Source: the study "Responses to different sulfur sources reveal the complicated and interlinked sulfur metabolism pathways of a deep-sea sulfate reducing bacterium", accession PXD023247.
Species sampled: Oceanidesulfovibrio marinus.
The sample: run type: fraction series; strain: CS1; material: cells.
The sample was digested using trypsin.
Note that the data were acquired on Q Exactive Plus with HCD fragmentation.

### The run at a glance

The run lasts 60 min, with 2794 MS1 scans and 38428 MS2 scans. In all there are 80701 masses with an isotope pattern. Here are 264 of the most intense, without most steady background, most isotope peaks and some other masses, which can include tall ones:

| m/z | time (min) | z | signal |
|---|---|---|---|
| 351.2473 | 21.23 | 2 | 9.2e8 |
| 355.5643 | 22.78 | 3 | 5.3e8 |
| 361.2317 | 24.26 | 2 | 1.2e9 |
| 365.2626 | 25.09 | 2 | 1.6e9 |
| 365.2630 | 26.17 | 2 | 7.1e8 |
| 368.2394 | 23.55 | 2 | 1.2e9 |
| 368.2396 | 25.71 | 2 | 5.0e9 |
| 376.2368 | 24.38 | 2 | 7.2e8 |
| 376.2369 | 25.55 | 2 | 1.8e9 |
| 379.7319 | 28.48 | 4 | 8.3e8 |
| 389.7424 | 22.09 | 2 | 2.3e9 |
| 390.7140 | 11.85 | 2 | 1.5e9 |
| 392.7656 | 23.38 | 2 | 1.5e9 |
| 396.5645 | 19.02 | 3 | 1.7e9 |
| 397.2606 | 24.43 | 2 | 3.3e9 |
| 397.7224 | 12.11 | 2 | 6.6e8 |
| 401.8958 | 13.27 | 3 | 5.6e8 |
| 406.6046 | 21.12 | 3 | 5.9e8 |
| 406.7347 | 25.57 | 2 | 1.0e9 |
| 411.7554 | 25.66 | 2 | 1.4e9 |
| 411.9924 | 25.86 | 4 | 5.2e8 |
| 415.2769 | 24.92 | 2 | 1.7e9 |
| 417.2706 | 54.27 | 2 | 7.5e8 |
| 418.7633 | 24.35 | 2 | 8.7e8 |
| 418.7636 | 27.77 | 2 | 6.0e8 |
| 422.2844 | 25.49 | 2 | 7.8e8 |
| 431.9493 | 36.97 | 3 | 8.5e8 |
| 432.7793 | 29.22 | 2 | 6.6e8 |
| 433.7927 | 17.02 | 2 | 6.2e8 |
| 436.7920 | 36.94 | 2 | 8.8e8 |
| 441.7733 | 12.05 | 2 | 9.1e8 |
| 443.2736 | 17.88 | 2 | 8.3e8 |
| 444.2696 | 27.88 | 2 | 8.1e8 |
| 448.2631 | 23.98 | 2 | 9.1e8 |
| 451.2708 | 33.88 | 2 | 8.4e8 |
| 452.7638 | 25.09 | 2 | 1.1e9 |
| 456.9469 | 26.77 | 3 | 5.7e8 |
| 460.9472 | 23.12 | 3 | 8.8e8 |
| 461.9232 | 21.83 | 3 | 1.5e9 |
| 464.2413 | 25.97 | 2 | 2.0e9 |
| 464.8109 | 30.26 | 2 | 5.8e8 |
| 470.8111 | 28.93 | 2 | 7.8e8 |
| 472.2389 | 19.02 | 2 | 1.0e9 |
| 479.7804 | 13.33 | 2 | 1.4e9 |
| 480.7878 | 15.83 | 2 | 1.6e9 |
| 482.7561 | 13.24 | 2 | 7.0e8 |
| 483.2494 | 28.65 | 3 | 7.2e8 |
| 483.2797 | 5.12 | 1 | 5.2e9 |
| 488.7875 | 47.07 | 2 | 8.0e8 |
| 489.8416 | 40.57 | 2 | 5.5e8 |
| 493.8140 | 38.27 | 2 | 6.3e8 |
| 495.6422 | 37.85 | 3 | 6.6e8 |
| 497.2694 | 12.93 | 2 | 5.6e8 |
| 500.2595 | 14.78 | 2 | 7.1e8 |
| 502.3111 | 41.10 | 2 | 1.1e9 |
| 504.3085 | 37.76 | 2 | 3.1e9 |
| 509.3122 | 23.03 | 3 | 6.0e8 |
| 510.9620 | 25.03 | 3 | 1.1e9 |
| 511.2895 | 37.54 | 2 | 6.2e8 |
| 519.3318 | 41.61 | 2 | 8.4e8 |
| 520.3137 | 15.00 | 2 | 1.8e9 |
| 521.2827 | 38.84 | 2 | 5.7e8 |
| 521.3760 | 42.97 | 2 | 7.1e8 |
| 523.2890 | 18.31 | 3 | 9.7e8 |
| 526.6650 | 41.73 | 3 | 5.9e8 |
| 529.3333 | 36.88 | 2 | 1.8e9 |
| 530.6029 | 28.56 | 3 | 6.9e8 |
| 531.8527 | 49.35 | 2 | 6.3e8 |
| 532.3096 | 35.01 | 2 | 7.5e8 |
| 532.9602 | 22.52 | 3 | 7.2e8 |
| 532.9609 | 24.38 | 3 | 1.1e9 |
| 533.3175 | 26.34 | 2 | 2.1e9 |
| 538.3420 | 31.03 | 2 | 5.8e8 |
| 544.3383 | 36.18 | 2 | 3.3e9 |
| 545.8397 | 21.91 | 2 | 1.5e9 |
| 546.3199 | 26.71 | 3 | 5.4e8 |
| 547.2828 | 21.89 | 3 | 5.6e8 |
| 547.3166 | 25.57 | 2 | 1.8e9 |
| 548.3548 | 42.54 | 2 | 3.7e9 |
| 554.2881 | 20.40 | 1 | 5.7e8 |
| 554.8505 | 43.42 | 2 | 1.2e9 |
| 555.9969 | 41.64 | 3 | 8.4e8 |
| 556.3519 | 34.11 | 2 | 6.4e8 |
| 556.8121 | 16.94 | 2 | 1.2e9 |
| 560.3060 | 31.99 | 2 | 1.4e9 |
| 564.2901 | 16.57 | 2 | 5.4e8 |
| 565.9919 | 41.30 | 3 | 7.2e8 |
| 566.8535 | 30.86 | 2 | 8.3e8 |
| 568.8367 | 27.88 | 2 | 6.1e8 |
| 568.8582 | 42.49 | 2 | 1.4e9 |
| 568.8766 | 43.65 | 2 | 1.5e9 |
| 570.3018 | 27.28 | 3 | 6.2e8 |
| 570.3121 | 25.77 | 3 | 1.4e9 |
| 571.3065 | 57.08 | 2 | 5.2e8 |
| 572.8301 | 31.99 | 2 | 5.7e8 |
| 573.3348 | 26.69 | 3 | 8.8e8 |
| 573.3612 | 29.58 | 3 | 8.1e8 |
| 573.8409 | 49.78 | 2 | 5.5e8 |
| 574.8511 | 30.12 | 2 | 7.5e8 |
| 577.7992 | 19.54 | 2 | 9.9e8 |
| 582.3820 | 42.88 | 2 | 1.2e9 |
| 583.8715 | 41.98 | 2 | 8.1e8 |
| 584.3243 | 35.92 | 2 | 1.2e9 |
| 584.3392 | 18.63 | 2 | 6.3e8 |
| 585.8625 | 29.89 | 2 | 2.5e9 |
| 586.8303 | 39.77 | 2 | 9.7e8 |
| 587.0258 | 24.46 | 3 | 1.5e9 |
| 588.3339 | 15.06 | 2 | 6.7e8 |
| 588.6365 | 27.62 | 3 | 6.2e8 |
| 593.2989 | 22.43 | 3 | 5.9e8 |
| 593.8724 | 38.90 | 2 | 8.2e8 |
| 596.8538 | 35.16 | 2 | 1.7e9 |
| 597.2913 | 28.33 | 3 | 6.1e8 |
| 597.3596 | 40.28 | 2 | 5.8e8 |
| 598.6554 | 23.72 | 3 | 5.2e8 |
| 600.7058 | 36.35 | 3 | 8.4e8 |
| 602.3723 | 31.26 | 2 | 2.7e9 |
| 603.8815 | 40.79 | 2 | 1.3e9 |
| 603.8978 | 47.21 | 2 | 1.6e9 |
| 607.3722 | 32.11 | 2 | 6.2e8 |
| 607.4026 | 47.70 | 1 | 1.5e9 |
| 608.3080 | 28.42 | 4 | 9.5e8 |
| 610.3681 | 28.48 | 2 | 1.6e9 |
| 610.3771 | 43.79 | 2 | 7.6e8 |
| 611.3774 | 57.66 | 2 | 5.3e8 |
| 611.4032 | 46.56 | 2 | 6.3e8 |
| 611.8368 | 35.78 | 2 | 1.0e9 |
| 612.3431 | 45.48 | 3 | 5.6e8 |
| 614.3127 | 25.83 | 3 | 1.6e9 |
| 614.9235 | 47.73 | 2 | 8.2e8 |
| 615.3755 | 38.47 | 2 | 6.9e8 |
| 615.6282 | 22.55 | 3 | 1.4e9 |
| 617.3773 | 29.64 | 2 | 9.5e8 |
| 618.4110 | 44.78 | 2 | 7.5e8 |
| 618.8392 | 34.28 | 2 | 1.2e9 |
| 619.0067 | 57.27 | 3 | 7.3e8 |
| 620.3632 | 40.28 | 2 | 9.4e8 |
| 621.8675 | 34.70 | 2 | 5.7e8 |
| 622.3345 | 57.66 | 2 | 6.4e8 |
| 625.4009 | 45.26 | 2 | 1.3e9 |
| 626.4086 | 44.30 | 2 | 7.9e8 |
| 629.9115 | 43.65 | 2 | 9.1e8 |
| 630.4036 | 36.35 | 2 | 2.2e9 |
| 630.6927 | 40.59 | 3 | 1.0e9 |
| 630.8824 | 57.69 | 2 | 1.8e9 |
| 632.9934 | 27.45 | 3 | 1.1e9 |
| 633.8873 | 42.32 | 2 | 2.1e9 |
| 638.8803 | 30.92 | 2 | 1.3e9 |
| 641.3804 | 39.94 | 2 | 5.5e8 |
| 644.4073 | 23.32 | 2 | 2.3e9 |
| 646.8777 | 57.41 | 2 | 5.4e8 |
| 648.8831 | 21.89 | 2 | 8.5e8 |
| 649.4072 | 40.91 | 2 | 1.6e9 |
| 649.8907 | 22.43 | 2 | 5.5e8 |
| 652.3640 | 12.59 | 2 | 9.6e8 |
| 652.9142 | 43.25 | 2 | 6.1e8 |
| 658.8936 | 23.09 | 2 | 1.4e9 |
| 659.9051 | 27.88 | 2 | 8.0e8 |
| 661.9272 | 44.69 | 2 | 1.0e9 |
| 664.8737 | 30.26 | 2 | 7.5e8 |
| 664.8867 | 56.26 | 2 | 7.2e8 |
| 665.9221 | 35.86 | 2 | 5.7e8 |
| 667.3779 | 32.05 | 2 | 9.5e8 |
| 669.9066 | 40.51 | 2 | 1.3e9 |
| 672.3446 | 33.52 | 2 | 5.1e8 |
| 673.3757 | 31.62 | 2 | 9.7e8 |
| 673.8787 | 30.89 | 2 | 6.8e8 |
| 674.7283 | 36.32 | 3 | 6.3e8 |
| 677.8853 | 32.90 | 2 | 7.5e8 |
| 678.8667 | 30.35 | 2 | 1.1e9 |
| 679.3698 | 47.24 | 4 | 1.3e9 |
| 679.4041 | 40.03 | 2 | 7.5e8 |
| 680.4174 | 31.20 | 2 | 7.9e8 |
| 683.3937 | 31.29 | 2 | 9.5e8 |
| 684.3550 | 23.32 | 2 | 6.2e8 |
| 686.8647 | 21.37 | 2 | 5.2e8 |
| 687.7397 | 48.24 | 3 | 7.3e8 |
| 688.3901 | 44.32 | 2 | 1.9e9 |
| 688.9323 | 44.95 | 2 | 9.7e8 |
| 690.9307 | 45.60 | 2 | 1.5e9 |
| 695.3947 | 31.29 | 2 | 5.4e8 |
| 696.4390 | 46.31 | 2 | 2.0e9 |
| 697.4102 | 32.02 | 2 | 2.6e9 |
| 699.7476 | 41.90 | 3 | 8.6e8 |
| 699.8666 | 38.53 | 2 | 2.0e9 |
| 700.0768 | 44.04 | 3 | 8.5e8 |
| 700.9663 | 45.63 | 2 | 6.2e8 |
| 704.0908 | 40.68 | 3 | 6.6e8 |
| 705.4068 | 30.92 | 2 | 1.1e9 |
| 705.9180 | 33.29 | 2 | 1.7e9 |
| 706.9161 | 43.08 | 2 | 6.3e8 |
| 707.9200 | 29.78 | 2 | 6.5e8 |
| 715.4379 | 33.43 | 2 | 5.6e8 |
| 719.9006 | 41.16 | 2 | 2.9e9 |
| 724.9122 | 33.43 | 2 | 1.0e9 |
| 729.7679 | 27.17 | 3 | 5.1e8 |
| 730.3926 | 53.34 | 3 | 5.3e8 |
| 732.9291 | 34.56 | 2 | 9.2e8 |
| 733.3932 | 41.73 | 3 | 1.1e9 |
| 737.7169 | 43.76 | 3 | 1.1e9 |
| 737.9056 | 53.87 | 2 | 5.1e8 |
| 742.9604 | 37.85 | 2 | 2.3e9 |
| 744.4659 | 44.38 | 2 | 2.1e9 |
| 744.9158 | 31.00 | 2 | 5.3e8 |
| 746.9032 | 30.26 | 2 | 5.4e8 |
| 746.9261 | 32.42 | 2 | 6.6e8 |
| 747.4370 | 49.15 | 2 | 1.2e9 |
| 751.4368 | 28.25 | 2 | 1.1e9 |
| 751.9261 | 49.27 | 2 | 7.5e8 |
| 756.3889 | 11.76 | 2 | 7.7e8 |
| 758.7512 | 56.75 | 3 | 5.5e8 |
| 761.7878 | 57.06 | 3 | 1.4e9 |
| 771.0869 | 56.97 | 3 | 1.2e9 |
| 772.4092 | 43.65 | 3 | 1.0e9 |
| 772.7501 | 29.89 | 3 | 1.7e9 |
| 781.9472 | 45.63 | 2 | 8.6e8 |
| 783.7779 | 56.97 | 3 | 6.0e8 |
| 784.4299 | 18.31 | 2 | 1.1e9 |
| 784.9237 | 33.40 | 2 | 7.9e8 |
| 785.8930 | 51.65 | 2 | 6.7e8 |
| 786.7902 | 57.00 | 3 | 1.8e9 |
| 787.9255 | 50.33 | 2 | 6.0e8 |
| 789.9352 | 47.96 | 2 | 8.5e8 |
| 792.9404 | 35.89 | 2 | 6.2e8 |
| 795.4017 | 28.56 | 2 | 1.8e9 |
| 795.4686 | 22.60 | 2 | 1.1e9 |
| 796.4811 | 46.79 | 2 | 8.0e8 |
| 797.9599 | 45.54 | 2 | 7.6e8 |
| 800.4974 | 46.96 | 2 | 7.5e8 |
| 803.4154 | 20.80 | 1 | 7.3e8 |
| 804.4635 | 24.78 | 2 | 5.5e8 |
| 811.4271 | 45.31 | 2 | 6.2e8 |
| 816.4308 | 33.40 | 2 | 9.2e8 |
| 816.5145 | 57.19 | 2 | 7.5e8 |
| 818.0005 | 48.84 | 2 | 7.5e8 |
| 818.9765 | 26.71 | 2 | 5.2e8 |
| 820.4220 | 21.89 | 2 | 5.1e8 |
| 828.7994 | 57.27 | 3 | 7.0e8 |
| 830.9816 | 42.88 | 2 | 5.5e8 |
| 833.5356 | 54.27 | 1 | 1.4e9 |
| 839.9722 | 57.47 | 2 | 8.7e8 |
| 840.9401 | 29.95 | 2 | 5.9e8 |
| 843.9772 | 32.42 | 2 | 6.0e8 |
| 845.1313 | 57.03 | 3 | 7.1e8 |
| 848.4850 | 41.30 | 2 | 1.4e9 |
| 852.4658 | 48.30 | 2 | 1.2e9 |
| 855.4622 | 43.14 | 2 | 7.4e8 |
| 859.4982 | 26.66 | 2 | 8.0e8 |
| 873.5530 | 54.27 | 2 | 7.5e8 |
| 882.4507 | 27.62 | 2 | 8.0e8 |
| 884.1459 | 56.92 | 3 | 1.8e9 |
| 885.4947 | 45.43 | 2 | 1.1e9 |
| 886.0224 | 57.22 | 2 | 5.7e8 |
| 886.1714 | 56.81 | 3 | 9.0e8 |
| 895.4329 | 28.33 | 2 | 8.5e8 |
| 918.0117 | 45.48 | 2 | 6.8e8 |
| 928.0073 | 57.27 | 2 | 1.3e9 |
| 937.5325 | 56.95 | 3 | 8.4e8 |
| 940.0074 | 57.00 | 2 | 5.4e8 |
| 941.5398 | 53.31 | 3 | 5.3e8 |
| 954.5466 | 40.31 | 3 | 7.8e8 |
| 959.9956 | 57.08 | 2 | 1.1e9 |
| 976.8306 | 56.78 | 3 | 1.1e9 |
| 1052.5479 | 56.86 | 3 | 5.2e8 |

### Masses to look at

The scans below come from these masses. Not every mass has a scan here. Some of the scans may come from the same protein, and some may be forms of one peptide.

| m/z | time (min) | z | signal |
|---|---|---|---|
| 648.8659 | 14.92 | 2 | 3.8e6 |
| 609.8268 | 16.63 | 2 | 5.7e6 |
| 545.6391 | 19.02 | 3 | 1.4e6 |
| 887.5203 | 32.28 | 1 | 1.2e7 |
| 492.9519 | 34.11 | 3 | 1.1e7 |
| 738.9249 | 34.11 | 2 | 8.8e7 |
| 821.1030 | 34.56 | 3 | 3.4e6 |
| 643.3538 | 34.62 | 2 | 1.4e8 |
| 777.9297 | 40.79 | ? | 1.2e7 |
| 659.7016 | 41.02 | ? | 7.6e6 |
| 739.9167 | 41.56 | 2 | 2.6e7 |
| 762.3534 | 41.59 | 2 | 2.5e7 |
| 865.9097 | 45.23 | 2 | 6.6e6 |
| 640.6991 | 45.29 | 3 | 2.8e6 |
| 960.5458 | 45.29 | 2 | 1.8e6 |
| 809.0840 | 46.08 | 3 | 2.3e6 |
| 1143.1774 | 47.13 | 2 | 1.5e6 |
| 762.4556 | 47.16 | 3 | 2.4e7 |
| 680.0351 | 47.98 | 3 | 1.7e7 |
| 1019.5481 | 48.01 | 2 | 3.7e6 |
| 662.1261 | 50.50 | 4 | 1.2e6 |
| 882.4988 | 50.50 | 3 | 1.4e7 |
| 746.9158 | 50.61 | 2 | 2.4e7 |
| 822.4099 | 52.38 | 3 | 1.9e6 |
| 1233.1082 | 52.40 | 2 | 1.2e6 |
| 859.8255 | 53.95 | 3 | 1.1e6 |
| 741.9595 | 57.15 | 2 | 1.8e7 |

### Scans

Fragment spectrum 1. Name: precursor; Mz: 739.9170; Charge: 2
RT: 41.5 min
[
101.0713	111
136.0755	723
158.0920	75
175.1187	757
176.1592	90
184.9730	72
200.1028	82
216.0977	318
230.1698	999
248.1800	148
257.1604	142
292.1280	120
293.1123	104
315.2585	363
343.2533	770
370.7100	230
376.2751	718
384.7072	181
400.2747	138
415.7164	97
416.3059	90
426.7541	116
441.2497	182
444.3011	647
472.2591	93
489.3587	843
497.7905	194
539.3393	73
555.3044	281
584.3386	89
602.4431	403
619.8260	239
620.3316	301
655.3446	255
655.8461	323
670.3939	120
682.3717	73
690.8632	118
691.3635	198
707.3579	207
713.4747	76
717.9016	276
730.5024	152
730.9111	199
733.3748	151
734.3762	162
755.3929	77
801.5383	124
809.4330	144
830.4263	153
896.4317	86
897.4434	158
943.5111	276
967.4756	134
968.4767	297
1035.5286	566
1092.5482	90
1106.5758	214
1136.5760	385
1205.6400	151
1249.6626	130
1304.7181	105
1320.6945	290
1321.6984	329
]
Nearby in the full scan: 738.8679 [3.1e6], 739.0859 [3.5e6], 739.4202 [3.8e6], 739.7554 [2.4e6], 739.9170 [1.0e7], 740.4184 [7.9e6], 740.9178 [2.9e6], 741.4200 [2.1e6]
Top hit: (tmt)-LTPEC(cam)LYVVR
Confidence: very strong, 99%
Explained peaks:
* 175.1187 = y1
* 809.4330 = y6
* 1035.5286 = y8
* 1136.5760 = y9
* 343.2533 = b1
* 444.3011 = b2
* 670.3939 = b4
* 830.4263 = b5
* 943.5111 = b6
* 1106.5758 = b7
* 1205.6400 = b8
* 1304.7181 = b9
* 158.0920 = y1-NH3
* 257.1604 = y2-NH3
* 315.2585 = a1
* 416.3059 = a2
* 730.9111 = prec-H2O++
* 136.0755 = immonium Y
* 230.1698 = intact tag

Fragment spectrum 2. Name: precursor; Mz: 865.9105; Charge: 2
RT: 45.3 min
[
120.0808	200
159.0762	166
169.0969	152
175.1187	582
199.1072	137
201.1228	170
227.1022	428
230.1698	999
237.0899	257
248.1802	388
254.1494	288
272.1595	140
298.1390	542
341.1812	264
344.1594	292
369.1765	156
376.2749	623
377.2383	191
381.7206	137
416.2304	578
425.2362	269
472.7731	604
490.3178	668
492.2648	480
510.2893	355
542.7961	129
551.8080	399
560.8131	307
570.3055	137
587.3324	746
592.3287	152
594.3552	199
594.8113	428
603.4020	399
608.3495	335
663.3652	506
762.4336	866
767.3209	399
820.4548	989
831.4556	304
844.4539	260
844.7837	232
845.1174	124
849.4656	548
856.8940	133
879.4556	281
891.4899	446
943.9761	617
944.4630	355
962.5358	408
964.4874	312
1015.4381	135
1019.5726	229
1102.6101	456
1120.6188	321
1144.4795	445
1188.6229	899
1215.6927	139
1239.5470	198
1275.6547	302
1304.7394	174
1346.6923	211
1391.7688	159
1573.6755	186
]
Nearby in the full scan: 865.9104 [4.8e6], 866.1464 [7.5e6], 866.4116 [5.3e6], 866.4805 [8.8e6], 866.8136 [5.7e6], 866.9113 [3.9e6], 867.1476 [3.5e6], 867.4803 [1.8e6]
Top hit: (tmt)-FDC(cam)DTFEPAMLR
Confidence: very strong, 99%
Explained peaks:
* 175.1187 = y1
* 587.3324 = y5
* 964.4874 = y8
* 1239.5470 = y10
* 377.2383 = b1
* 492.2648 = b2
* 767.3209 = b4
* 1015.4381 = b6
* 1144.4795 = b7
* 570.3055 = y5-NH3
* 856.8940 = prec-H2O++
* 120.0808 = immonium F
* 230.1698 = intact tag

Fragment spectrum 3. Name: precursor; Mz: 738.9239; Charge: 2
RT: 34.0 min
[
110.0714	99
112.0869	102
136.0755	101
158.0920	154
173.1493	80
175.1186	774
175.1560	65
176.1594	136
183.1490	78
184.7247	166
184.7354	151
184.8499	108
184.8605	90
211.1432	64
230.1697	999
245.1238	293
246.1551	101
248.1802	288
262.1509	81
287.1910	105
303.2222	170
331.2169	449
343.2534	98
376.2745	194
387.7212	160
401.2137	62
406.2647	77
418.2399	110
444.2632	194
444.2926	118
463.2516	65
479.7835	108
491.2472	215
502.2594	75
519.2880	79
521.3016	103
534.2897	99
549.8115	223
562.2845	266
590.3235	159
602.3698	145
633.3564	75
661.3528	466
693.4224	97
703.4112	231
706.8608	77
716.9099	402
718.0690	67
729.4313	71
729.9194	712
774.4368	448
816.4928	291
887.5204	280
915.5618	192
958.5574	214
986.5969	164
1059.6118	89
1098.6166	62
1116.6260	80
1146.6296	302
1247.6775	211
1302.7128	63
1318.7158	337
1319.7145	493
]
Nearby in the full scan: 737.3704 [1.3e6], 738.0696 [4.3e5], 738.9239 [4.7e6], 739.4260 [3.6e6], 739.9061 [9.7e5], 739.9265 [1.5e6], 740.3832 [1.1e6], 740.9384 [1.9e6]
Top hit: (tmt)-TC(cam)AVILATGVSR
Confidence: very strong, 99%
Explained peaks:
* 175.1186 = y1
* 262.1509 = y2
* 418.2399 = y4
* 519.2880 = y5
* 590.3235 = y6
* 703.4112 = y7
* 816.4928 = y8
* 915.5618 = y9
* 986.5969 = y10
* 1146.6296 = y11
* 331.2169 = b1
* 491.2472 = b2
* 562.2845 = b3
* 661.3528 = b4
* 774.4368 = b5
* 887.5204 = b6
* 958.5574 = b7
* 1059.6118 = b8
* 1116.6260 = b9
* 158.0920 = y1-NH3
* 245.1238 = y2-NH3
* 401.2137 = y4-NH3
* 502.2594 = y5-NH3
* 1098.6166 = b9-H2O
* 303.2222 = a1
* 463.2516 = a2
* 534.2897 = a3
* 633.3564 = a4
* 729.9194 = prec-H2O++
* 112.0869 = immonium R-NH3
* 230.1697 = intact tag

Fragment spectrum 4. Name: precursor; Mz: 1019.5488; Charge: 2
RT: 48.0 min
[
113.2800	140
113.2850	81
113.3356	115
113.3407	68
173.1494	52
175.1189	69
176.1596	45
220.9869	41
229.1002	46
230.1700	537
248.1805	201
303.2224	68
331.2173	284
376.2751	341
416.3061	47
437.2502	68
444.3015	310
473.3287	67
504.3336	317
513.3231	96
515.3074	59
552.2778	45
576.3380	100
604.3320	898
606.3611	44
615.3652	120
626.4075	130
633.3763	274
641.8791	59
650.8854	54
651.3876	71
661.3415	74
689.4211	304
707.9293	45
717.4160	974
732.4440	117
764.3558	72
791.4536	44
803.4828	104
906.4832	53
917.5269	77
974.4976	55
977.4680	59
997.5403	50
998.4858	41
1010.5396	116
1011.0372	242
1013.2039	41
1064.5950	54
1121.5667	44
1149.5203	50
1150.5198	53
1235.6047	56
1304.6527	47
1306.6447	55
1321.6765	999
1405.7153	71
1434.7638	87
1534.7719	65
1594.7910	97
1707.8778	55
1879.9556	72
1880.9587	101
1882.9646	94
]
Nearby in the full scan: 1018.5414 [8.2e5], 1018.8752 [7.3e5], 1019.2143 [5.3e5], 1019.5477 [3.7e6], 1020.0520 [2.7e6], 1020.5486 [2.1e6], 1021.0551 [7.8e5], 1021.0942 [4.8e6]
Top hit: (tmt)-TLC(cam)IPC(cam)FNAVEQK(tmt)
Confidence: very strong, 99%
Explained peaks:
* 376.2751 = y1
* 504.3336 = y2
* 633.3763 = y3
* 732.4440 = y4
* 803.4828 = y5
* 917.5269 = y6
* 1064.5950 = y7
* 1321.6765 = y9
* 661.3415 = y9++
* 1434.7638 = y10
* 1594.7910 = y11
* 1707.8778 = y12
* 331.2173 = b1
* 444.3015 = b2
* 604.3320 = b3
* 717.4160 = b4
* 974.4976 = b6
* 1121.5667 = b7
* 1235.6047 = b8
* 1306.6447 = b9
* 1405.7153 = b10
* 615.3652 = y3-H2O
* 1304.6527 = y9-NH3
* 303.2224 = a1
* 416.3061 = a2
* 576.3380 = a3
* 689.4211 = a4
* 1010.5396 = prec-H2O++
* 1011.0372 = prec-NH3++
* 230.1700 = intact tag

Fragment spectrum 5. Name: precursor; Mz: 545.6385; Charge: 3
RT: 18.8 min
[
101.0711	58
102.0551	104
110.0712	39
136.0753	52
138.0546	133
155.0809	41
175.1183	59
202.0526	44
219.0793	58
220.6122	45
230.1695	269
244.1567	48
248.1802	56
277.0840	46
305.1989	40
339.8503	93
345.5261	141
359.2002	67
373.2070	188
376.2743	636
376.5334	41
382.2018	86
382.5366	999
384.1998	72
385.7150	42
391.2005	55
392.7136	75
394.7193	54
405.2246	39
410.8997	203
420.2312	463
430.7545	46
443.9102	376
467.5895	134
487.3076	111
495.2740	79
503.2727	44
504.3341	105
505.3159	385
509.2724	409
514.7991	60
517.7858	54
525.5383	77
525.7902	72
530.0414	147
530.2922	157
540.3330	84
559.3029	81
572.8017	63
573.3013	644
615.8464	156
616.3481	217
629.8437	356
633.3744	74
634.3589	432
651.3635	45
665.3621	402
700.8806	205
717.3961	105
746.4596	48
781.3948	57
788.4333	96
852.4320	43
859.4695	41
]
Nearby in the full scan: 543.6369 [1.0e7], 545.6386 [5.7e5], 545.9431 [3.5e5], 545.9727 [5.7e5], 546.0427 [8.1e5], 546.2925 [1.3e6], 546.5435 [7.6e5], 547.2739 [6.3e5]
Top hit: no confident match

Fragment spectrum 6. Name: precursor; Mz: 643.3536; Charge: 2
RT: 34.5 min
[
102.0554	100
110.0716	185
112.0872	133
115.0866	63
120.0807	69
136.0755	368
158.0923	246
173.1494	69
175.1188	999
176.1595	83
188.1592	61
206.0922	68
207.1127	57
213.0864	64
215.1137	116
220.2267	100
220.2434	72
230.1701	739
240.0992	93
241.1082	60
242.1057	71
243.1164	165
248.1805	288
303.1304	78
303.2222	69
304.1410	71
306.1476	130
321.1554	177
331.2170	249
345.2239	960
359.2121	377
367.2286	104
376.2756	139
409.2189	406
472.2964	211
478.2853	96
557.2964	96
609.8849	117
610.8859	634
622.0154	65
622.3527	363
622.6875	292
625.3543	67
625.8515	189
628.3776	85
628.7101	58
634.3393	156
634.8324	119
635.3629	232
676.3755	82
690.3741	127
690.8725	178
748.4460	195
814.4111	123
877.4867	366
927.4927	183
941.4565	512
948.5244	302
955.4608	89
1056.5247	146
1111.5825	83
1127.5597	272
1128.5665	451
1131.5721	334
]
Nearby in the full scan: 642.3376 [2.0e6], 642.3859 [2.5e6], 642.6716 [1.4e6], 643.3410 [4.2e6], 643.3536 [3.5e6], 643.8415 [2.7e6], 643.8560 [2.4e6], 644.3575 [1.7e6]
Top hit: (tmt)-EIYLEAYR
Confidence: very strong, 99%
Explained peaks:
* 175.1188 = y1
* 409.2189 = y3
* 814.4111 = y6
* 927.4927 = y7
* 359.2121 = b1
* 472.2964 = b2
* 635.3629 = b3
* 748.4460 = b4
* 877.4867 = b5
* 948.5244 = b6
* 1111.5825 = b7
* 158.0923 = y1-NH3
* 321.1554 = y2-NH3
* 331.2170 = a1
* 102.0554 = immonium E
* 112.0872 = immonium R-NH3
* 136.0755 = immonium Y
* 230.1701 = intact tag
Looks chimeric with: (tmt)-TFFNSDIGR [z=2] - y3 345.2239, b2 478.2853, b3 625.3543, b6 941.4565, y8 955.4608

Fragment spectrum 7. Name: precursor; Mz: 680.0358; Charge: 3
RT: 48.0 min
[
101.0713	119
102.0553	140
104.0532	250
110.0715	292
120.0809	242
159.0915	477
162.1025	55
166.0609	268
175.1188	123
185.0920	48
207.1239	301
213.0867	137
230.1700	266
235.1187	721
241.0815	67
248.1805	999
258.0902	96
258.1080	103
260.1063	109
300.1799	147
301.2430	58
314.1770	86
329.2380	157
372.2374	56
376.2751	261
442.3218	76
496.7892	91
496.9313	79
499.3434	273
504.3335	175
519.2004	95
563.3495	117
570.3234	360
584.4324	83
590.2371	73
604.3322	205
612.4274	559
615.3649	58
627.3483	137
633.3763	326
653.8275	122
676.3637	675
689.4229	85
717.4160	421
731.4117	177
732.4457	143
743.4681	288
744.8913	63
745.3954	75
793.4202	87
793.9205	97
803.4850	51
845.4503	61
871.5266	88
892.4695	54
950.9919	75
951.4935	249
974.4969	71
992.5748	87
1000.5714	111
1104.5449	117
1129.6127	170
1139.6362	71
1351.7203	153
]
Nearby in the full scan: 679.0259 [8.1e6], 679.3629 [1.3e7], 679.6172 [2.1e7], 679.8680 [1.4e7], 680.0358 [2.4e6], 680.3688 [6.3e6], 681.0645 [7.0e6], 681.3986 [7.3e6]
The same neutral mass as scan 4, in a different charge state and at about the same time. Shared peaks include scan 4's b3, b4, b6, y1, y2, y3, y4 and y5.
Top hit: (tmt)-TLC(cam)IPC(cam)FNAVEQK(tmt)
Confidence: very strong, 99%
Explained peaks:
* 376.2751 = y1
* 504.3335 = y2
* 633.3763 = y3
* 732.4457 = y4
* 803.4850 = y5
* 604.3322 = b3
* 717.4160 = b4
* 974.4969 = b6
* 615.3649 = y3-H2O
* 689.4229 = a4
* 101.0713 = immonium Q
* 102.0553 = immonium E
* 120.0809 = immonium F
* 230.1700 = intact tag

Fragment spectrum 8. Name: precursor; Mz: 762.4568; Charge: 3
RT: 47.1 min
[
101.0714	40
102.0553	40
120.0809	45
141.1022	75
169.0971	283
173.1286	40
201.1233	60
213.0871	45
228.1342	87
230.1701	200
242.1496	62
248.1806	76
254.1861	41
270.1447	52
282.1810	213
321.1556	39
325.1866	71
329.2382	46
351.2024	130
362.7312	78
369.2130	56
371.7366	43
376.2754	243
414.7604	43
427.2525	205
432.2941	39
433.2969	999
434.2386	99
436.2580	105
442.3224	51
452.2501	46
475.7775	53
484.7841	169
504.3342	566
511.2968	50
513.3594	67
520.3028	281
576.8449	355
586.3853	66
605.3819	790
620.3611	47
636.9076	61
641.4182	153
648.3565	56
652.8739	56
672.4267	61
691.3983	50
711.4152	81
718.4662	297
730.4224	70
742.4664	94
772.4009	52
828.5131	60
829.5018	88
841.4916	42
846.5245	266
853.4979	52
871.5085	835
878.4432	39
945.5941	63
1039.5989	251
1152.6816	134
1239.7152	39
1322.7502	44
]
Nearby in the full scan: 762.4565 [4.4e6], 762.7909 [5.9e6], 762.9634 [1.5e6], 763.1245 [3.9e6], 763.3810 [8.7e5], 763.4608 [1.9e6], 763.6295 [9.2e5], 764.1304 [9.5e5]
Top hit: (tmt)-VLAQTEPALSTVQLTAGK(tmt)
Confidence: very strong, 99%
Explained peaks:
* 376.2754 = y1
* 433.2969 = y2
* 504.3342 = y3
* 605.3819 = y4
* 718.4662 = y5
* 846.5245 = y6
* 945.5941 = y7
* 329.2382 = b1
* 442.3224 = b2
* 513.3594 = b3
* 641.4182 = b4
* 742.4664 = b5
* 871.5085 = b6
* 1039.5989 = b8
* 1152.6816 = b9
* 1239.7152 = b10
* 828.5131 = y6-H2O
* 829.5018 = y6-NH3
* 414.7604 = y6-H2O++
* 853.4979 = b6-H2O
* 1322.7502 = b11-H2O
* 141.1022 = internal PA-CO
* 169.0971 = internal PA
* 173.1286 = internal LS-CO
* 201.1233 = internal LS
* 228.1342 = internal VQ
* 242.1496 = internal QL
* 282.1810 = internal PAL
* 369.2130 = internal PALS
* 101.0714 = immonium Q
* 102.0553 = immonium E
* 230.1701 = intact tag

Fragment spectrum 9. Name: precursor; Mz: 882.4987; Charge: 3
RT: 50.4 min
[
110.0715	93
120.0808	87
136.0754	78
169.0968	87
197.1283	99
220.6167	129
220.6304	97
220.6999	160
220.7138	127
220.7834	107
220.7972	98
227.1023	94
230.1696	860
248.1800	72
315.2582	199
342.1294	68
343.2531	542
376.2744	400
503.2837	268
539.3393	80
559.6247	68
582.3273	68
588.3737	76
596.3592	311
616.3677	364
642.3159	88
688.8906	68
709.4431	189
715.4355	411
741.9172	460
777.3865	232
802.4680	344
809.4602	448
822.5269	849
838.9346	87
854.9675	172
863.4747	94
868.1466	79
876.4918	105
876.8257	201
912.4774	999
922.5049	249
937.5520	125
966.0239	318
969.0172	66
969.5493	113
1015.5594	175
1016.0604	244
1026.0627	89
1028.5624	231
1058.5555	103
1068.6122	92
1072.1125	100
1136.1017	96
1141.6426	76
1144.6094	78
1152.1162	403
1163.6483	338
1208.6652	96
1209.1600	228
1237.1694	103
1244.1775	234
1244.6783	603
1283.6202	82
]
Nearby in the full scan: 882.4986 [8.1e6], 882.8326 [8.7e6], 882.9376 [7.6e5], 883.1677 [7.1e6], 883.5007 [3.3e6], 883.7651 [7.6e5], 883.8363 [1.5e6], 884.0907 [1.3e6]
Top hit: (tmt)-LC(cam)LVSPELQGRPEDILGYK(tmt)
Confidence: very strong, 99%
Explained peaks:
* 376.2744 = y1
* 539.3393 = y2
* 596.3592 = y3
* 709.4431 = y4
* 822.5269 = y5
* 937.5520 = y6
* 1163.6483 = y8
* 582.3273 = y8++
* 688.8906 = y10++
* 809.4602 = y12++
* 922.5049 = y14++
* 966.0239 = y15++
* 1015.5594 = y16++
* 1152.1162 = y18++
* 343.2531 = b1
* 503.2837 = b2
* 616.3677 = b3
* 715.4355 = b4
* 802.4680 = b5
* 1028.5624 = b7
* 1141.6426 = b8
* 741.9172 = b11++
* 854.9675 = b13++
* 912.4774 = b14++
* 969.0172 = b15++
* 315.2582 = a1
* 588.3737 = a3
* 876.4918 = prec-H2O+++
* 876.8257 = prec-NH3+++
* 227.1023 = internal PE
* 342.1294 = internal PED
* 136.0754 = immonium Y
* 230.1696 = intact tag
* 1016.0604 = y16++ 13C

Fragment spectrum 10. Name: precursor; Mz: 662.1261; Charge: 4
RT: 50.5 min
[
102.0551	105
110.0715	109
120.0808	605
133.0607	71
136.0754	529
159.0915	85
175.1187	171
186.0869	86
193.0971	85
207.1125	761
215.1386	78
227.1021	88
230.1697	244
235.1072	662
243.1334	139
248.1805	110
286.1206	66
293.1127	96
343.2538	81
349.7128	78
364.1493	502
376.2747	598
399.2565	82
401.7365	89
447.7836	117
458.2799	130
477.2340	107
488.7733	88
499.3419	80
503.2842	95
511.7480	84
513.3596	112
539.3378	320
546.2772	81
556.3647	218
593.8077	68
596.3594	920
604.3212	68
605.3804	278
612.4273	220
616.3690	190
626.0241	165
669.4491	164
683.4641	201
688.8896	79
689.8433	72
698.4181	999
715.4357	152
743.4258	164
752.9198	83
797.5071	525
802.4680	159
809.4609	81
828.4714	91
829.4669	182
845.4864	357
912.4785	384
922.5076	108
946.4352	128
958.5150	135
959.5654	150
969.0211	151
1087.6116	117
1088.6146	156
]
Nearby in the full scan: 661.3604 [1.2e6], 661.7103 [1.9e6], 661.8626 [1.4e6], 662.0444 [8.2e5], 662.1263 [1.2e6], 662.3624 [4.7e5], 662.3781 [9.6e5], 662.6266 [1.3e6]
The same neutral mass as scan 9, in a different charge state and at about the same time. The peaks in common include that scan's b14++, b15++, y1, y2, y3, y10++, y12++ and y14++.
Top hit: (tmt)-LC(cam)LVSPELQGRPEDILGYK(tmt)
Confidence: very strong, 99%
Explained peaks:
* 376.2747 = y1
* 539.3378 = y2
* 596.3594 = y3
* 688.8896 = y10++
* 752.9198 = y11++
* 809.4609 = y12++
* 922.5076 = y14++
* 343.2538 = b1
* 503.2842 = b2
* 616.3690 = b3
* 715.4357 = b4
* 802.4680 = b5
* 912.4785 = b14++
* 969.0211 = b15++
* 102.0551 = immonium E
* 136.0754 = immonium Y
* 230.1697 = intact tag
Looks chimeric with: (tmt)-VALVANPMGGTFGYK(tmt) [z=3] - b3 513.3596, b4 612.4273, b5 683.4641, y4 743.4258, b6 797.5071, y7 958.5150

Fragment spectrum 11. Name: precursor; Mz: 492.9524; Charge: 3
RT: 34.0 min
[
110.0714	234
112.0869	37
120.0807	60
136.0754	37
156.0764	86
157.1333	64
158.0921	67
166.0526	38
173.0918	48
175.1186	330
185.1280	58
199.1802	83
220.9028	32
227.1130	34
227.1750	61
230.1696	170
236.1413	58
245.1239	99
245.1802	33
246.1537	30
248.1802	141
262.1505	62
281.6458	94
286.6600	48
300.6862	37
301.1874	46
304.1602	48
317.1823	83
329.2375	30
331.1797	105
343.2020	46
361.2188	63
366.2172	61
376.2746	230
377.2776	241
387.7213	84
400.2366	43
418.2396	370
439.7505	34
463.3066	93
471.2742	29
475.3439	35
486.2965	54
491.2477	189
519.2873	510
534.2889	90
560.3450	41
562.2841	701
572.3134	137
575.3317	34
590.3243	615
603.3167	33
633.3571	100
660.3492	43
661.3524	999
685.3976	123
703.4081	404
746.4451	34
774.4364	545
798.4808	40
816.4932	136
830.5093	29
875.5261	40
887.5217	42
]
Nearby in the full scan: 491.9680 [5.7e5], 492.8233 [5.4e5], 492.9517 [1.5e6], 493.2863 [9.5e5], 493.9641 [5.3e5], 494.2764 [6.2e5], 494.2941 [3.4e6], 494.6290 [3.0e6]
The same neutral mass as scan 3, at another charge and at about the same time. Shared peaks include scan 3's b6, y1, y2, y4, y5, y6, y7 and y8.
Top hit: (tmt)-TC(cam)AVILATGVSR
Confidence: very strong, 99%
Explained peaks:
* 175.1186 = y1
* 262.1505 = y2
* 361.2188 = y3
* 418.2396 = y4
* 519.2873 = y5
* 590.3243 = y6
* 703.4081 = y7
* 816.4932 = y8
* 491.2477 = b2
* 562.2841 = b3
* 661.3524 = b4
* 774.4364 = b5
* 887.5217 = b6
* 158.0921 = y1-NH3
* 245.1239 = y2-NH3
* 572.3134 = y6-H2O
* 286.6600 = y6-H2O++
* 685.3976 = y7-H2O
* 798.4808 = y8-H2O
* 534.2889 = a3
* 633.3571 = a4
* 746.4451 = a5
* 157.1333 = internal LA-CO
* 173.0918 = internal AT
* 185.1280 = internal LA
* 199.1802 = internal IL-CO
* 227.1750 = internal IL
* 112.0869 = immonium R-NH3
* 230.1696 = intact tag

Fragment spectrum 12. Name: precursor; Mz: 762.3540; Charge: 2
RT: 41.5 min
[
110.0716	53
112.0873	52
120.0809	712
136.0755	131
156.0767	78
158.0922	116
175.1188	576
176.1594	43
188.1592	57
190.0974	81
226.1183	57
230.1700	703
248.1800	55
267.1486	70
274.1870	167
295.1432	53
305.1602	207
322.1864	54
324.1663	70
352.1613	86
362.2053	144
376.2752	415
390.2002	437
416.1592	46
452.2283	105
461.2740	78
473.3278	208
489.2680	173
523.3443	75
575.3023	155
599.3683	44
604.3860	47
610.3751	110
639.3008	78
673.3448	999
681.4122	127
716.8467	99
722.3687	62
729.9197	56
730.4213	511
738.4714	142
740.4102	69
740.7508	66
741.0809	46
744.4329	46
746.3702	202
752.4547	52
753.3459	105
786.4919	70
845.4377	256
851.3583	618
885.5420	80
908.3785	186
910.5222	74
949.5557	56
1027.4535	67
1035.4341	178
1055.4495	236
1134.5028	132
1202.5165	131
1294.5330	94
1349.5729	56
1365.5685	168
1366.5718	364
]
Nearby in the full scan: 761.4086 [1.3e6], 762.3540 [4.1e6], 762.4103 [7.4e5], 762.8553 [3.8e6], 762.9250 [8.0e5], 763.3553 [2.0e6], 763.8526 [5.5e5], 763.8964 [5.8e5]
Top hit: (tmt)-C(cam)VSC(cam)DGFFFR
Confidence: very strong, 99%
Explained peaks:
* 175.1188 = y1
* 322.1864 = y2
* 673.3448 = y5
* 1035.4341 = y8
* 1134.5028 = y9
* 390.2002 = b1
* 489.2680 = b2
* 851.3583 = b5
* 908.3785 = b6
* 1055.4495 = b7
* 1202.5165 = b8
* 1349.5729 = b9
* 158.0922 = y1-NH3
* 305.1602 = y2-NH3
* 452.2283 = y3-NH3
* 362.2053 = a1
* 461.2740 = a2
* 1027.4535 = a7
* 753.3459 = prec-H2O++
* 267.1486 = internal FF-CO
* 295.1432 = internal FF
* 112.0873 = immonium R-NH3
* 120.0809 = immonium F
* 230.1700 = intact tag

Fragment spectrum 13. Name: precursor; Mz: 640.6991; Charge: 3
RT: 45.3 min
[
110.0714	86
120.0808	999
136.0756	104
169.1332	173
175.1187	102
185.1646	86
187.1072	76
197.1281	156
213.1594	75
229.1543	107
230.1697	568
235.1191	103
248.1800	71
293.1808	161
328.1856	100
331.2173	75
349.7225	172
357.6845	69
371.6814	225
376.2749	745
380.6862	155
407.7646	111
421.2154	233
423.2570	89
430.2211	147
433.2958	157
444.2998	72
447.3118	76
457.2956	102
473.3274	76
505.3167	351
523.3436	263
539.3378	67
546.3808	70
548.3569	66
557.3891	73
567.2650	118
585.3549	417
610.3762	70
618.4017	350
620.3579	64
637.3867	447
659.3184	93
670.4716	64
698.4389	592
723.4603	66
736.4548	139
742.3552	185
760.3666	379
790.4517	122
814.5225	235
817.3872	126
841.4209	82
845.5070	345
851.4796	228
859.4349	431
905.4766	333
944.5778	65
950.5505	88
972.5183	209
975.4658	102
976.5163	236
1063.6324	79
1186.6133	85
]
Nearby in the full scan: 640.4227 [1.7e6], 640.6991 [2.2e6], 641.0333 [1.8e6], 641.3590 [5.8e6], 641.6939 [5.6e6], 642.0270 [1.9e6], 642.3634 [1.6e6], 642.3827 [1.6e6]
Top hit: (tmt)-TM(ox)LDEASIPVLEK(tmt)
Confidence: strong, 90%
Explained peaks:
* 376.2749 = y1
* 505.3167 = y2
* 618.4017 = y3
* 814.5225 = y5
* 407.7646 = y5++
* 331.2173 = b1
* 817.3872 = b5-H2O
* 975.4658 = b7-H2O
* 230.1697 = intact tag
Looks chimeric with: (tmt)-ADENTVLVDVNFK(tmt) [z=3] - y2 523.3436, y3 637.3867, b4 659.3184, y4 736.4548, b5 760.3666, y5 851.4796, b6 859.4349, y6 950.5505, b7 972.5183, y7 1063.6324, b9 1186.6133

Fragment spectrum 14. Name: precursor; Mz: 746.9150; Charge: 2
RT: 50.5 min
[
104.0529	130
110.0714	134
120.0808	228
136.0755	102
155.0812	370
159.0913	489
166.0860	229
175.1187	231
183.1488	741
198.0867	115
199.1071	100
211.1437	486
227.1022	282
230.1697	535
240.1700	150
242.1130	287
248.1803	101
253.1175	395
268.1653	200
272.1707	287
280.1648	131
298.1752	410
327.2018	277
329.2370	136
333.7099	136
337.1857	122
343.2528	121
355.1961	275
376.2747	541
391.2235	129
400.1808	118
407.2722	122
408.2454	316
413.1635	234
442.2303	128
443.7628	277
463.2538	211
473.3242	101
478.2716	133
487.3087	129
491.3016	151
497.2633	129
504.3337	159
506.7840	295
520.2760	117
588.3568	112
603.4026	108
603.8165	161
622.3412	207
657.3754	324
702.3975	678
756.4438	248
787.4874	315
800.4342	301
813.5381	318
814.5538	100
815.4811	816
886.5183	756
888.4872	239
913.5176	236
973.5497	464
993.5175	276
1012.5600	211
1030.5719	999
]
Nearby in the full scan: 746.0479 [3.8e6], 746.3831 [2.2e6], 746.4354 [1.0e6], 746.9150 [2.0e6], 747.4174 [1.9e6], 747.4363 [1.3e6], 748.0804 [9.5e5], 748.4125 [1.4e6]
Top hit: (tmt)-VGTTGGIASGPLSF
Confidence: very strong, 99%
Explained peaks:
* 166.0860 = y1
* 253.1175 = y2
* 463.2538 = y4
* 520.2760 = y5
* 329.2370 = b1
* 487.3087 = b3
* 588.3568 = b4
* 702.3975 = b6
* 815.4811 = b7
* 886.5183 = b8
* 973.5497 = b9
* 1030.5719 = b10
* 1012.5600 = b10-H2O
* 787.4874 = a7
* 242.1130 = internal SGP
* 268.1653 = internal GPL
* 280.1648 = internal PLS-H2O
* 298.1752 = internal PLS
* 355.1961 = internal SGPL
* 120.0808 = immonium F
* 230.1697 = intact tag

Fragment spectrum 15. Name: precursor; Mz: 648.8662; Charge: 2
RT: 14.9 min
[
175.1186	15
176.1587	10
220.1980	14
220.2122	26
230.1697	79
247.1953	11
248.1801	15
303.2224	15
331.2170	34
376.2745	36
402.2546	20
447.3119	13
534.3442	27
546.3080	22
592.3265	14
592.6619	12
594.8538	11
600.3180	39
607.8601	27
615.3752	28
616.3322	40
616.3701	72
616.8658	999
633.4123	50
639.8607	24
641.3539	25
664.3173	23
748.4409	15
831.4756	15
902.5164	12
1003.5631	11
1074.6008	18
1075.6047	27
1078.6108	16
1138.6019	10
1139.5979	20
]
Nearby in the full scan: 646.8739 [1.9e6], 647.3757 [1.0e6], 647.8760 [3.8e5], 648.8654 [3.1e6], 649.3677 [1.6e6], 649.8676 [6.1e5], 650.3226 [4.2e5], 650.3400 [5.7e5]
Top hit: (tmt)-TAM(ox)DVSAK(tmt)
Confidence: strong, 90%
Explained peaks:
* 376.2745 = y1
* 447.3119 = y2
* 534.3442 = y3
* 633.4123 = y4
* 748.4409 = y5
* 331.2170 = b1
* 402.2546 = b2
* 664.3173 = b4
* 831.4756 = y6-CH4SO
* 902.5164 = y7-CH4SO
* 600.3180 = b4-CH4SO
* 303.2224 = a1
* 616.8658 = prec-CH4SO++
* 639.8607 = prec-H2O++
* 230.1697 = intact tag

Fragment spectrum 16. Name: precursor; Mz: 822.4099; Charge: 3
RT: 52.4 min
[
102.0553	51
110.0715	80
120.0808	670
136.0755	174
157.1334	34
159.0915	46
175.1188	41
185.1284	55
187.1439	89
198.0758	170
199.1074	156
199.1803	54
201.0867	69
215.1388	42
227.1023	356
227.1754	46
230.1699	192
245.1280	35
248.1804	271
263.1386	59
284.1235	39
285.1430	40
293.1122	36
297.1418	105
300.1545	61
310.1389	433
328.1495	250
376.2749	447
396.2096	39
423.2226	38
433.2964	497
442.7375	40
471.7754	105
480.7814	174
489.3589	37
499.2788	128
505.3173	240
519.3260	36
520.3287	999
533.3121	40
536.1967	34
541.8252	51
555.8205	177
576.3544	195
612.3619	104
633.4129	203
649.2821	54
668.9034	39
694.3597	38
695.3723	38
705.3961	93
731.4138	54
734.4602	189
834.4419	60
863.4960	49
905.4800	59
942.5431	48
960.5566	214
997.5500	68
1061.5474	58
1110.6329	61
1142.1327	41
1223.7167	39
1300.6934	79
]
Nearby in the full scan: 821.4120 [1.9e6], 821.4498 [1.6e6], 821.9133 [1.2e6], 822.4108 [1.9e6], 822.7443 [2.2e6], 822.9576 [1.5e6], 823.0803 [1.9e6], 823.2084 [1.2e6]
Top hit: IAGDYEIDNYFGFPETISGK(tmt)
Confidence: strong, 90%
Explained peaks:
* 376.2749 = y1
* 433.2964 = y2
* 520.3287 = y3
* 633.4129 = y4
* 734.4602 = y5
* 863.4960 = y6
* 960.5566 = y7
* 480.7814 = y7++
* 185.1284 = b2
* 649.2821 = b6
* 942.5431 = y7-H2O
* 471.7754 = y7-H2O++
* 157.1334 = a2
* 187.1439 = internal TI-CO
* 199.1074 = internal PE-CO
* 215.1388 = internal TI
* 227.1023 = internal PE
* 245.1280 = internal FP
* 293.1122 = internal YE
* 310.1389 = internal PET-H2O
* 328.1495 = internal PET
* 102.0553 = immonium E
* 120.0808 = immonium F
* 136.0755 = immonium Y
* 230.1699 = intact tag

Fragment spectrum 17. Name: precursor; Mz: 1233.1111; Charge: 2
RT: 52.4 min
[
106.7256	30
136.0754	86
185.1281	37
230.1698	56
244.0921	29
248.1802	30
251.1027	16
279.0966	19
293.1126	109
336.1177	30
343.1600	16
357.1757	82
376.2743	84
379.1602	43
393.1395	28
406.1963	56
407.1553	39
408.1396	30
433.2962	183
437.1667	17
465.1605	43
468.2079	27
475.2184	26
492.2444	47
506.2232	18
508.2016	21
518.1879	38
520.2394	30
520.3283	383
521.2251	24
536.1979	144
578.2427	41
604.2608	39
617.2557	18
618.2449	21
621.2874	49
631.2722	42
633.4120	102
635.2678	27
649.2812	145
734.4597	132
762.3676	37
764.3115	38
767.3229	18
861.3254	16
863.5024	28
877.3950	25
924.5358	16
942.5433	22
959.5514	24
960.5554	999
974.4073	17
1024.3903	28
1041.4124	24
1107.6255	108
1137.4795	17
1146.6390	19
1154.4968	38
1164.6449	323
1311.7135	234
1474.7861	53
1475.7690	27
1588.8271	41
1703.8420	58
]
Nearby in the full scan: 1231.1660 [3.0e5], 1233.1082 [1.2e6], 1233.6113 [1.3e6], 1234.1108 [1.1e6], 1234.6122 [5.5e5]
Same neutral mass as scan 16, in a different charge state and at about the same time. The peaks in common include scan 16's b6, y1, y2, y3, y4, y5, y6 and y7.
Top hit: IAGDYEIDNYFGFPETISGK(tmt)
Confidence: very strong, 99%
Explained peaks:
* 376.2743 = y1
* 433.2962 = y2
* 520.3283 = y3
* 633.4120 = y4
* 734.4597 = y5
* 863.5024 = y6
* 960.5554 = y7
* 1107.6255 = y8
* 1164.6449 = y9
* 1311.7135 = y10
* 1474.7861 = y11
* 1588.8271 = y12
* 1703.8420 = y13
* 185.1281 = b2
* 357.1757 = b4
* 520.2394 = b5
* 649.2812 = b6
* 762.3676 = b7
* 877.3950 = b8
* 1154.4968 = b10
* 942.5433 = y7-H2O
* 1146.6390 = y9-H2O
* 631.2722 = b6-H2O
* 974.4073 = b9-NH3
* 1137.4795 = b10-NH3
* 492.2444 = a5
* 621.2874 = a6
* 244.0921 = internal AGD
* 251.1027 = internal DY-CO
* 279.0966 = internal DY
* 293.1126 = internal YE
* 336.1177 = internal GDY
* 343.1600 = internal IDN
* 393.1395 = internal DNY
* 406.1963 = internal YEI
* 407.1553 = internal AGDY
* 408.1396 = internal DYE
* 465.1605 = internal GDYE
* 475.2184 = internal FPET
* 506.2232 = internal IDNY
* 521.2251 = internal DYEI
* 136.0754 = immonium Y
* 230.1698 = intact tag

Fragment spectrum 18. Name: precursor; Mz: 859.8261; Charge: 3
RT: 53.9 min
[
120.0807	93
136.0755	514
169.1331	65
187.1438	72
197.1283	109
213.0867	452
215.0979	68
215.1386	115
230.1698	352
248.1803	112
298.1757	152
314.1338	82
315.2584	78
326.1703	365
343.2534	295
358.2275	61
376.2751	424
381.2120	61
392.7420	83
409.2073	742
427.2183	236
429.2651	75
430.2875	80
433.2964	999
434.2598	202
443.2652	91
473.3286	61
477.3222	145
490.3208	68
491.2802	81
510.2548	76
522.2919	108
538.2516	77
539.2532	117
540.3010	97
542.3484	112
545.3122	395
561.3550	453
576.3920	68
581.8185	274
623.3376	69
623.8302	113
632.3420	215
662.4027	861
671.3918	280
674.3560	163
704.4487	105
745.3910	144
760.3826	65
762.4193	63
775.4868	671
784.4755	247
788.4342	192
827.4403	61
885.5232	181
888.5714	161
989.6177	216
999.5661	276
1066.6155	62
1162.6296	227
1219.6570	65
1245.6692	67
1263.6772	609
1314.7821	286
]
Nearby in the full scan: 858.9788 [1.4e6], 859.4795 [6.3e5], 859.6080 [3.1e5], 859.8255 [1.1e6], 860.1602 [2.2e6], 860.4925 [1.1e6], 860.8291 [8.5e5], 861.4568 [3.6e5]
Top hit: (tmt)-QALELTNYTPDITIITQGK(tmt)
Confidence: very strong, 99%
Explained peaks:
* 376.2751 = y1
* 433.2964 = y2
* 561.3550 = y3
* 662.4027 = y4
* 775.4868 = y5
* 888.5714 = y6
* 989.6177 = y7
* 1314.7821 = y10
* 358.2275 = b1
* 429.2651 = b2
* 542.3484 = b3
* 671.3918 = b4
* 784.4755 = b5
* 885.5232 = b6
* 999.5661 = b7
* 1162.6296 = b8
* 1263.6772 = b9
* 1245.6692 = b9-H2O
* 187.1438 = internal LT-CO
* 197.1283 = internal LT-H2O
* 213.0867 = internal PD
* 215.1386 = internal LT
* 314.1338 = internal TPD
* 326.1703 = internal PDI
* 427.2183 = internal TPDI
* 540.3010 = internal PDITI
* 136.0755 = immonium Y
* 230.1698 = intact tag

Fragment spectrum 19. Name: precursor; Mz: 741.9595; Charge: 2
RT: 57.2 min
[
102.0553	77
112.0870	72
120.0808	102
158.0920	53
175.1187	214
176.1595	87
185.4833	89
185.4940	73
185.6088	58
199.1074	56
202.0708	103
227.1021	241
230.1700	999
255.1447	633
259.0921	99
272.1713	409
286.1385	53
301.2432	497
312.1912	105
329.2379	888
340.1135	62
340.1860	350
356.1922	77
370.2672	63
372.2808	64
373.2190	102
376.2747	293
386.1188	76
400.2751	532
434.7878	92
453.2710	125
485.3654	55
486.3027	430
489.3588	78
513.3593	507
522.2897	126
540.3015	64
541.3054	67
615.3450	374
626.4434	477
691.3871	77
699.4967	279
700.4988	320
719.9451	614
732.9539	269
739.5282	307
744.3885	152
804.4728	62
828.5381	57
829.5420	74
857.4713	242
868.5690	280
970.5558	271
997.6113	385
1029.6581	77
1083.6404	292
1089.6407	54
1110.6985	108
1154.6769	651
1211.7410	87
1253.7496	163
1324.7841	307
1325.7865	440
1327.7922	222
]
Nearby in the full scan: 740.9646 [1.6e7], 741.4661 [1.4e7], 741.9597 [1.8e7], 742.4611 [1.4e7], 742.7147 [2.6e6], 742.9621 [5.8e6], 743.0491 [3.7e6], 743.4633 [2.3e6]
Top hit: (tmt)-VALLIEELTPR
Confidence: very strong, 99%
Explained peaks:
* 175.1187 = y1
* 272.1713 = y2
* 373.2190 = y3
* 486.3027 = y4
* 615.3450 = y5
* 744.3885 = y6
* 857.4713 = y7
* 970.5558 = y8
* 1083.6404 = y9
* 1154.6769 = y10
* 329.2379 = b1
* 400.2751 = b2
* 513.3593 = b3
* 626.4434 = b4
* 739.5282 = b5
* 868.5690 = b6
* 997.6113 = b7
* 1110.6985 = b8
* 1211.7410 = b9
* 158.0920 = y1-NH3
* 255.1447 = y2-NH3
* 356.1922 = y3-NH3
* 301.2432 = a1
* 372.2808 = a2
* 485.3654 = a3
* 732.9539 = prec-H2O++
* 199.1074 = internal TP
* 259.0921 = internal EE
* 312.1912 = internal LTP
* 102.0553 = immonium E
* 112.0870 = immonium R-NH3
* 230.1700 = intact tag

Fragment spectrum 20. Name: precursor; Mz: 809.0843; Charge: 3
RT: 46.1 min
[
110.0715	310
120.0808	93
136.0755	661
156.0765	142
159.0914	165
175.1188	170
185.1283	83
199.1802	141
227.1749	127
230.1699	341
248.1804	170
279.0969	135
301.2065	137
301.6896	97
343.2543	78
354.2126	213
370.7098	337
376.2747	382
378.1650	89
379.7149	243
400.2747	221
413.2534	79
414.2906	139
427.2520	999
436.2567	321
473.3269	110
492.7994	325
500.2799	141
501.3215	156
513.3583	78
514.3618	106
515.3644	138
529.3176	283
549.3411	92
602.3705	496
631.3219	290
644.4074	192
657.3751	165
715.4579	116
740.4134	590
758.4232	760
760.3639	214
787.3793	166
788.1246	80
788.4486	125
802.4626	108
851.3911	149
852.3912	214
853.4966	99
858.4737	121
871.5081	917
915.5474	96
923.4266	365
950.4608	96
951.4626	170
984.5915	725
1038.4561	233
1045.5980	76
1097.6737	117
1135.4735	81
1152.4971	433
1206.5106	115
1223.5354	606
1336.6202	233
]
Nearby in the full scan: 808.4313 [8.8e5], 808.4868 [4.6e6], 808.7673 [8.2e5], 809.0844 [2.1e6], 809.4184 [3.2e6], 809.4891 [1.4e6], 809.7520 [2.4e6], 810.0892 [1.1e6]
Top hit: unidentified

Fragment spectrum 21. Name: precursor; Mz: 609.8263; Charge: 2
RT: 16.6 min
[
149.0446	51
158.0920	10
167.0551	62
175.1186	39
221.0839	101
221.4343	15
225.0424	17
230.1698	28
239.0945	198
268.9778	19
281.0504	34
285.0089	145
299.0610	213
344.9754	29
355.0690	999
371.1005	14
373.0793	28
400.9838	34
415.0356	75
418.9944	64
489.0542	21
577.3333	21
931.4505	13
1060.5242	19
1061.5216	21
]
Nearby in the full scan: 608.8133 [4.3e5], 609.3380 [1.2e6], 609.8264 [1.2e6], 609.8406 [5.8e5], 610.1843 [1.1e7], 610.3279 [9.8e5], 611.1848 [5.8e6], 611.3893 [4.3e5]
Top hit: (tmt)-AC(cam)VENGALR
Confidence: strong, 90%
Explained peaks:
* 175.1186 = y1
* 931.4505 = b7
* 158.0920 = y1-NH3
* 230.1698 = intact tag

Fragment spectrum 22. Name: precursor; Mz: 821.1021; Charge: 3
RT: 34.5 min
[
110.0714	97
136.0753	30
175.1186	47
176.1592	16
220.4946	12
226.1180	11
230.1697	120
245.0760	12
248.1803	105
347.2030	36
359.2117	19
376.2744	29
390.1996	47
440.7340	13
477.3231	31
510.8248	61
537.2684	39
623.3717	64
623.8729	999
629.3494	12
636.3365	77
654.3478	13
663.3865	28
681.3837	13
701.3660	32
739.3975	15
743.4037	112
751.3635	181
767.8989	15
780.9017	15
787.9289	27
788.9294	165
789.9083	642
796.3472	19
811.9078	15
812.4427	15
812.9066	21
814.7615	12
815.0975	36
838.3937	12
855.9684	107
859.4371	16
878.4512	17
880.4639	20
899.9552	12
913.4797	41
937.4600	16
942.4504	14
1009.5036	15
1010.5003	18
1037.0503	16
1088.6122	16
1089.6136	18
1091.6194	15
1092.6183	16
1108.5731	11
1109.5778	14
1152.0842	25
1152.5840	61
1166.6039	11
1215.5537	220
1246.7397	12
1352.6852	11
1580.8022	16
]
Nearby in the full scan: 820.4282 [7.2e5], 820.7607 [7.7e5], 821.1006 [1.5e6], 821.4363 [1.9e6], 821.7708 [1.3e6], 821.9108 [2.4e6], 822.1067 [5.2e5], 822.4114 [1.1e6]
Top hit: unidentified

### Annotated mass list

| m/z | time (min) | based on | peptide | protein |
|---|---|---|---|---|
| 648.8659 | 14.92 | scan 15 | (tmt)-TAM(ox)DVSAK(tmt) | Vitamin B12-dependent ribonucleotide reductase (A0ABX6NL09) |
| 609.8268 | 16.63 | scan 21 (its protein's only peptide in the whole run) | (tmt)-AC(cam)VENGALR | histidine kinase (A0A6P1ZJK5) (rests on one peptide) |
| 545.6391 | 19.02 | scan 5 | unassigned | - |
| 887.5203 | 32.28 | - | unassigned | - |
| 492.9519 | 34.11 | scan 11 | (tmt)-TC(cam)AVILATGVSR | NAD(P)/FAD-dependent oxidoreductase (A0A6P1ZLX6) |
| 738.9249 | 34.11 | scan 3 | (tmt)-TC(cam)AVILATGVSR | NAD(P)/FAD-dependent oxidoreductase (A0A6P1ZLX6) |
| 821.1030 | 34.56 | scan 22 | unassigned | - |
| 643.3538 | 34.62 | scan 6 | (tmt)-EIYLEAYR | Vitamin B12-dependent ribonucleotide reductase (A0ABX6NL09) |
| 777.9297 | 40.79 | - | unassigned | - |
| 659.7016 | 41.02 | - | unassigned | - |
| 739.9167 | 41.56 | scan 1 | (tmt)-LTPEC(cam)LYVVR | codA |
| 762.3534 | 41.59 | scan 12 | (tmt)-C(cam)VSC(cam)DGFFFR | NAD(P)/FAD-dependent oxidoreductase (A0A6P1ZLX6) |
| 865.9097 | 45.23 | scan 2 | (tmt)-FDC(cam)DTFEPAMLR | hisD |
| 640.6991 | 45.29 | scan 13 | (tmt)-TM(ox)LDEASIPVLEK(tmt) | NAD(P)/FAD-dependent oxidoreductase (A0A6P1ZLX6) |
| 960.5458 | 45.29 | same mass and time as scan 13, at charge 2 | (tmt)-TM(ox)LDEASIPVLEK(tmt) | NAD(P)/FAD-dependent oxidoreductase (A0A6P1ZLX6) |
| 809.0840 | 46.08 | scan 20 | unassigned | - |
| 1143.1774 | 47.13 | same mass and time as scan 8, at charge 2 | (tmt)-VLAQTEPALSTVQLTAGK(tmt) | codA |
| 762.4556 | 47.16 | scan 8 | (tmt)-VLAQTEPALSTVQLTAGK(tmt) | codA |
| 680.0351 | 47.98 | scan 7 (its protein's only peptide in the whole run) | (tmt)-TLC(cam)IPC(cam)FNAVEQK(tmt) | Formylmethanofuran dehydrogenase (A0A6P1ZH80) (rests on one peptide) |
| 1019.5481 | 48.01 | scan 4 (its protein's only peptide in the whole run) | (tmt)-TLC(cam)IPC(cam)FNAVEQK(tmt) | Formylmethanofuran dehydrogenase (A0A6P1ZH80) (rests on one peptide) |
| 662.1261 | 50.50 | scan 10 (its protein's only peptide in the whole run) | (tmt)-LC(cam)LVSPELQGRPEDILGYK(tmt) | Glycerophosphoryl diester phosphodiesterase (A0A6P1ZHH1) (rests on one peptide) |
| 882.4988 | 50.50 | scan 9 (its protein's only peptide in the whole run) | (tmt)-LC(cam)LVSPELQGRPEDILGYK(tmt) | Glycerophosphoryl diester phosphodiesterase (A0A6P1ZHH1) (rests on one peptide) |
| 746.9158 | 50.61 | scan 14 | (tmt)-VGTTGGIASGPLSF | Vitamin B12-dependent ribonucleotide reductase (A0ABX6NL09) |
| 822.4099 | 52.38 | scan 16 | IAGDYEIDNYFGFPETISGK(tmt) | NAD(P)/FAD-dependent oxidoreductase (A0A6P1ZLX6) |
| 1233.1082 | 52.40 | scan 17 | IAGDYEIDNYFGFPETISGK(tmt) | NAD(P)/FAD-dependent oxidoreductase (A0A6P1ZLX6) |
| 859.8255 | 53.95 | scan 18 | (tmt)-QALELTNYTPDITIITQGK(tmt) | NAD(P)/FAD-dependent oxidoreductase (A0A6P1ZLX6) |
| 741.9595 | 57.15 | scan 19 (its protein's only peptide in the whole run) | (tmt)-VALLIEELTPR | RNA polymerase sigma factor (A0A6P1ZDP3) (rests on one peptide) |

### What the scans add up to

- Scans 1 and 8: 2 peptides of Cytosine deaminase (codA, A0ABX6NDN6). These scans cover residues 386-395 and 399-416 of its 442 residues.
- Scans 3, 11, 12, 13, 16, 17 and 18: 5 peptides of NAD(P)/FAD-dependent oxidoreductase (DQK91_07095, A0A6P1ZLX6). These scans cover residues 38-57, 101-112, 131-140, 156-174 and 184-196 of its 302 residues.
- Scans 6, 14 and 15: 3 peptides of Vitamin B12-dependent ribonucleotide reductase (E8L03_14410, A0ABX6NL09). These scans cover residues 144-157, 516-523 and 557-564 of its 753 residues.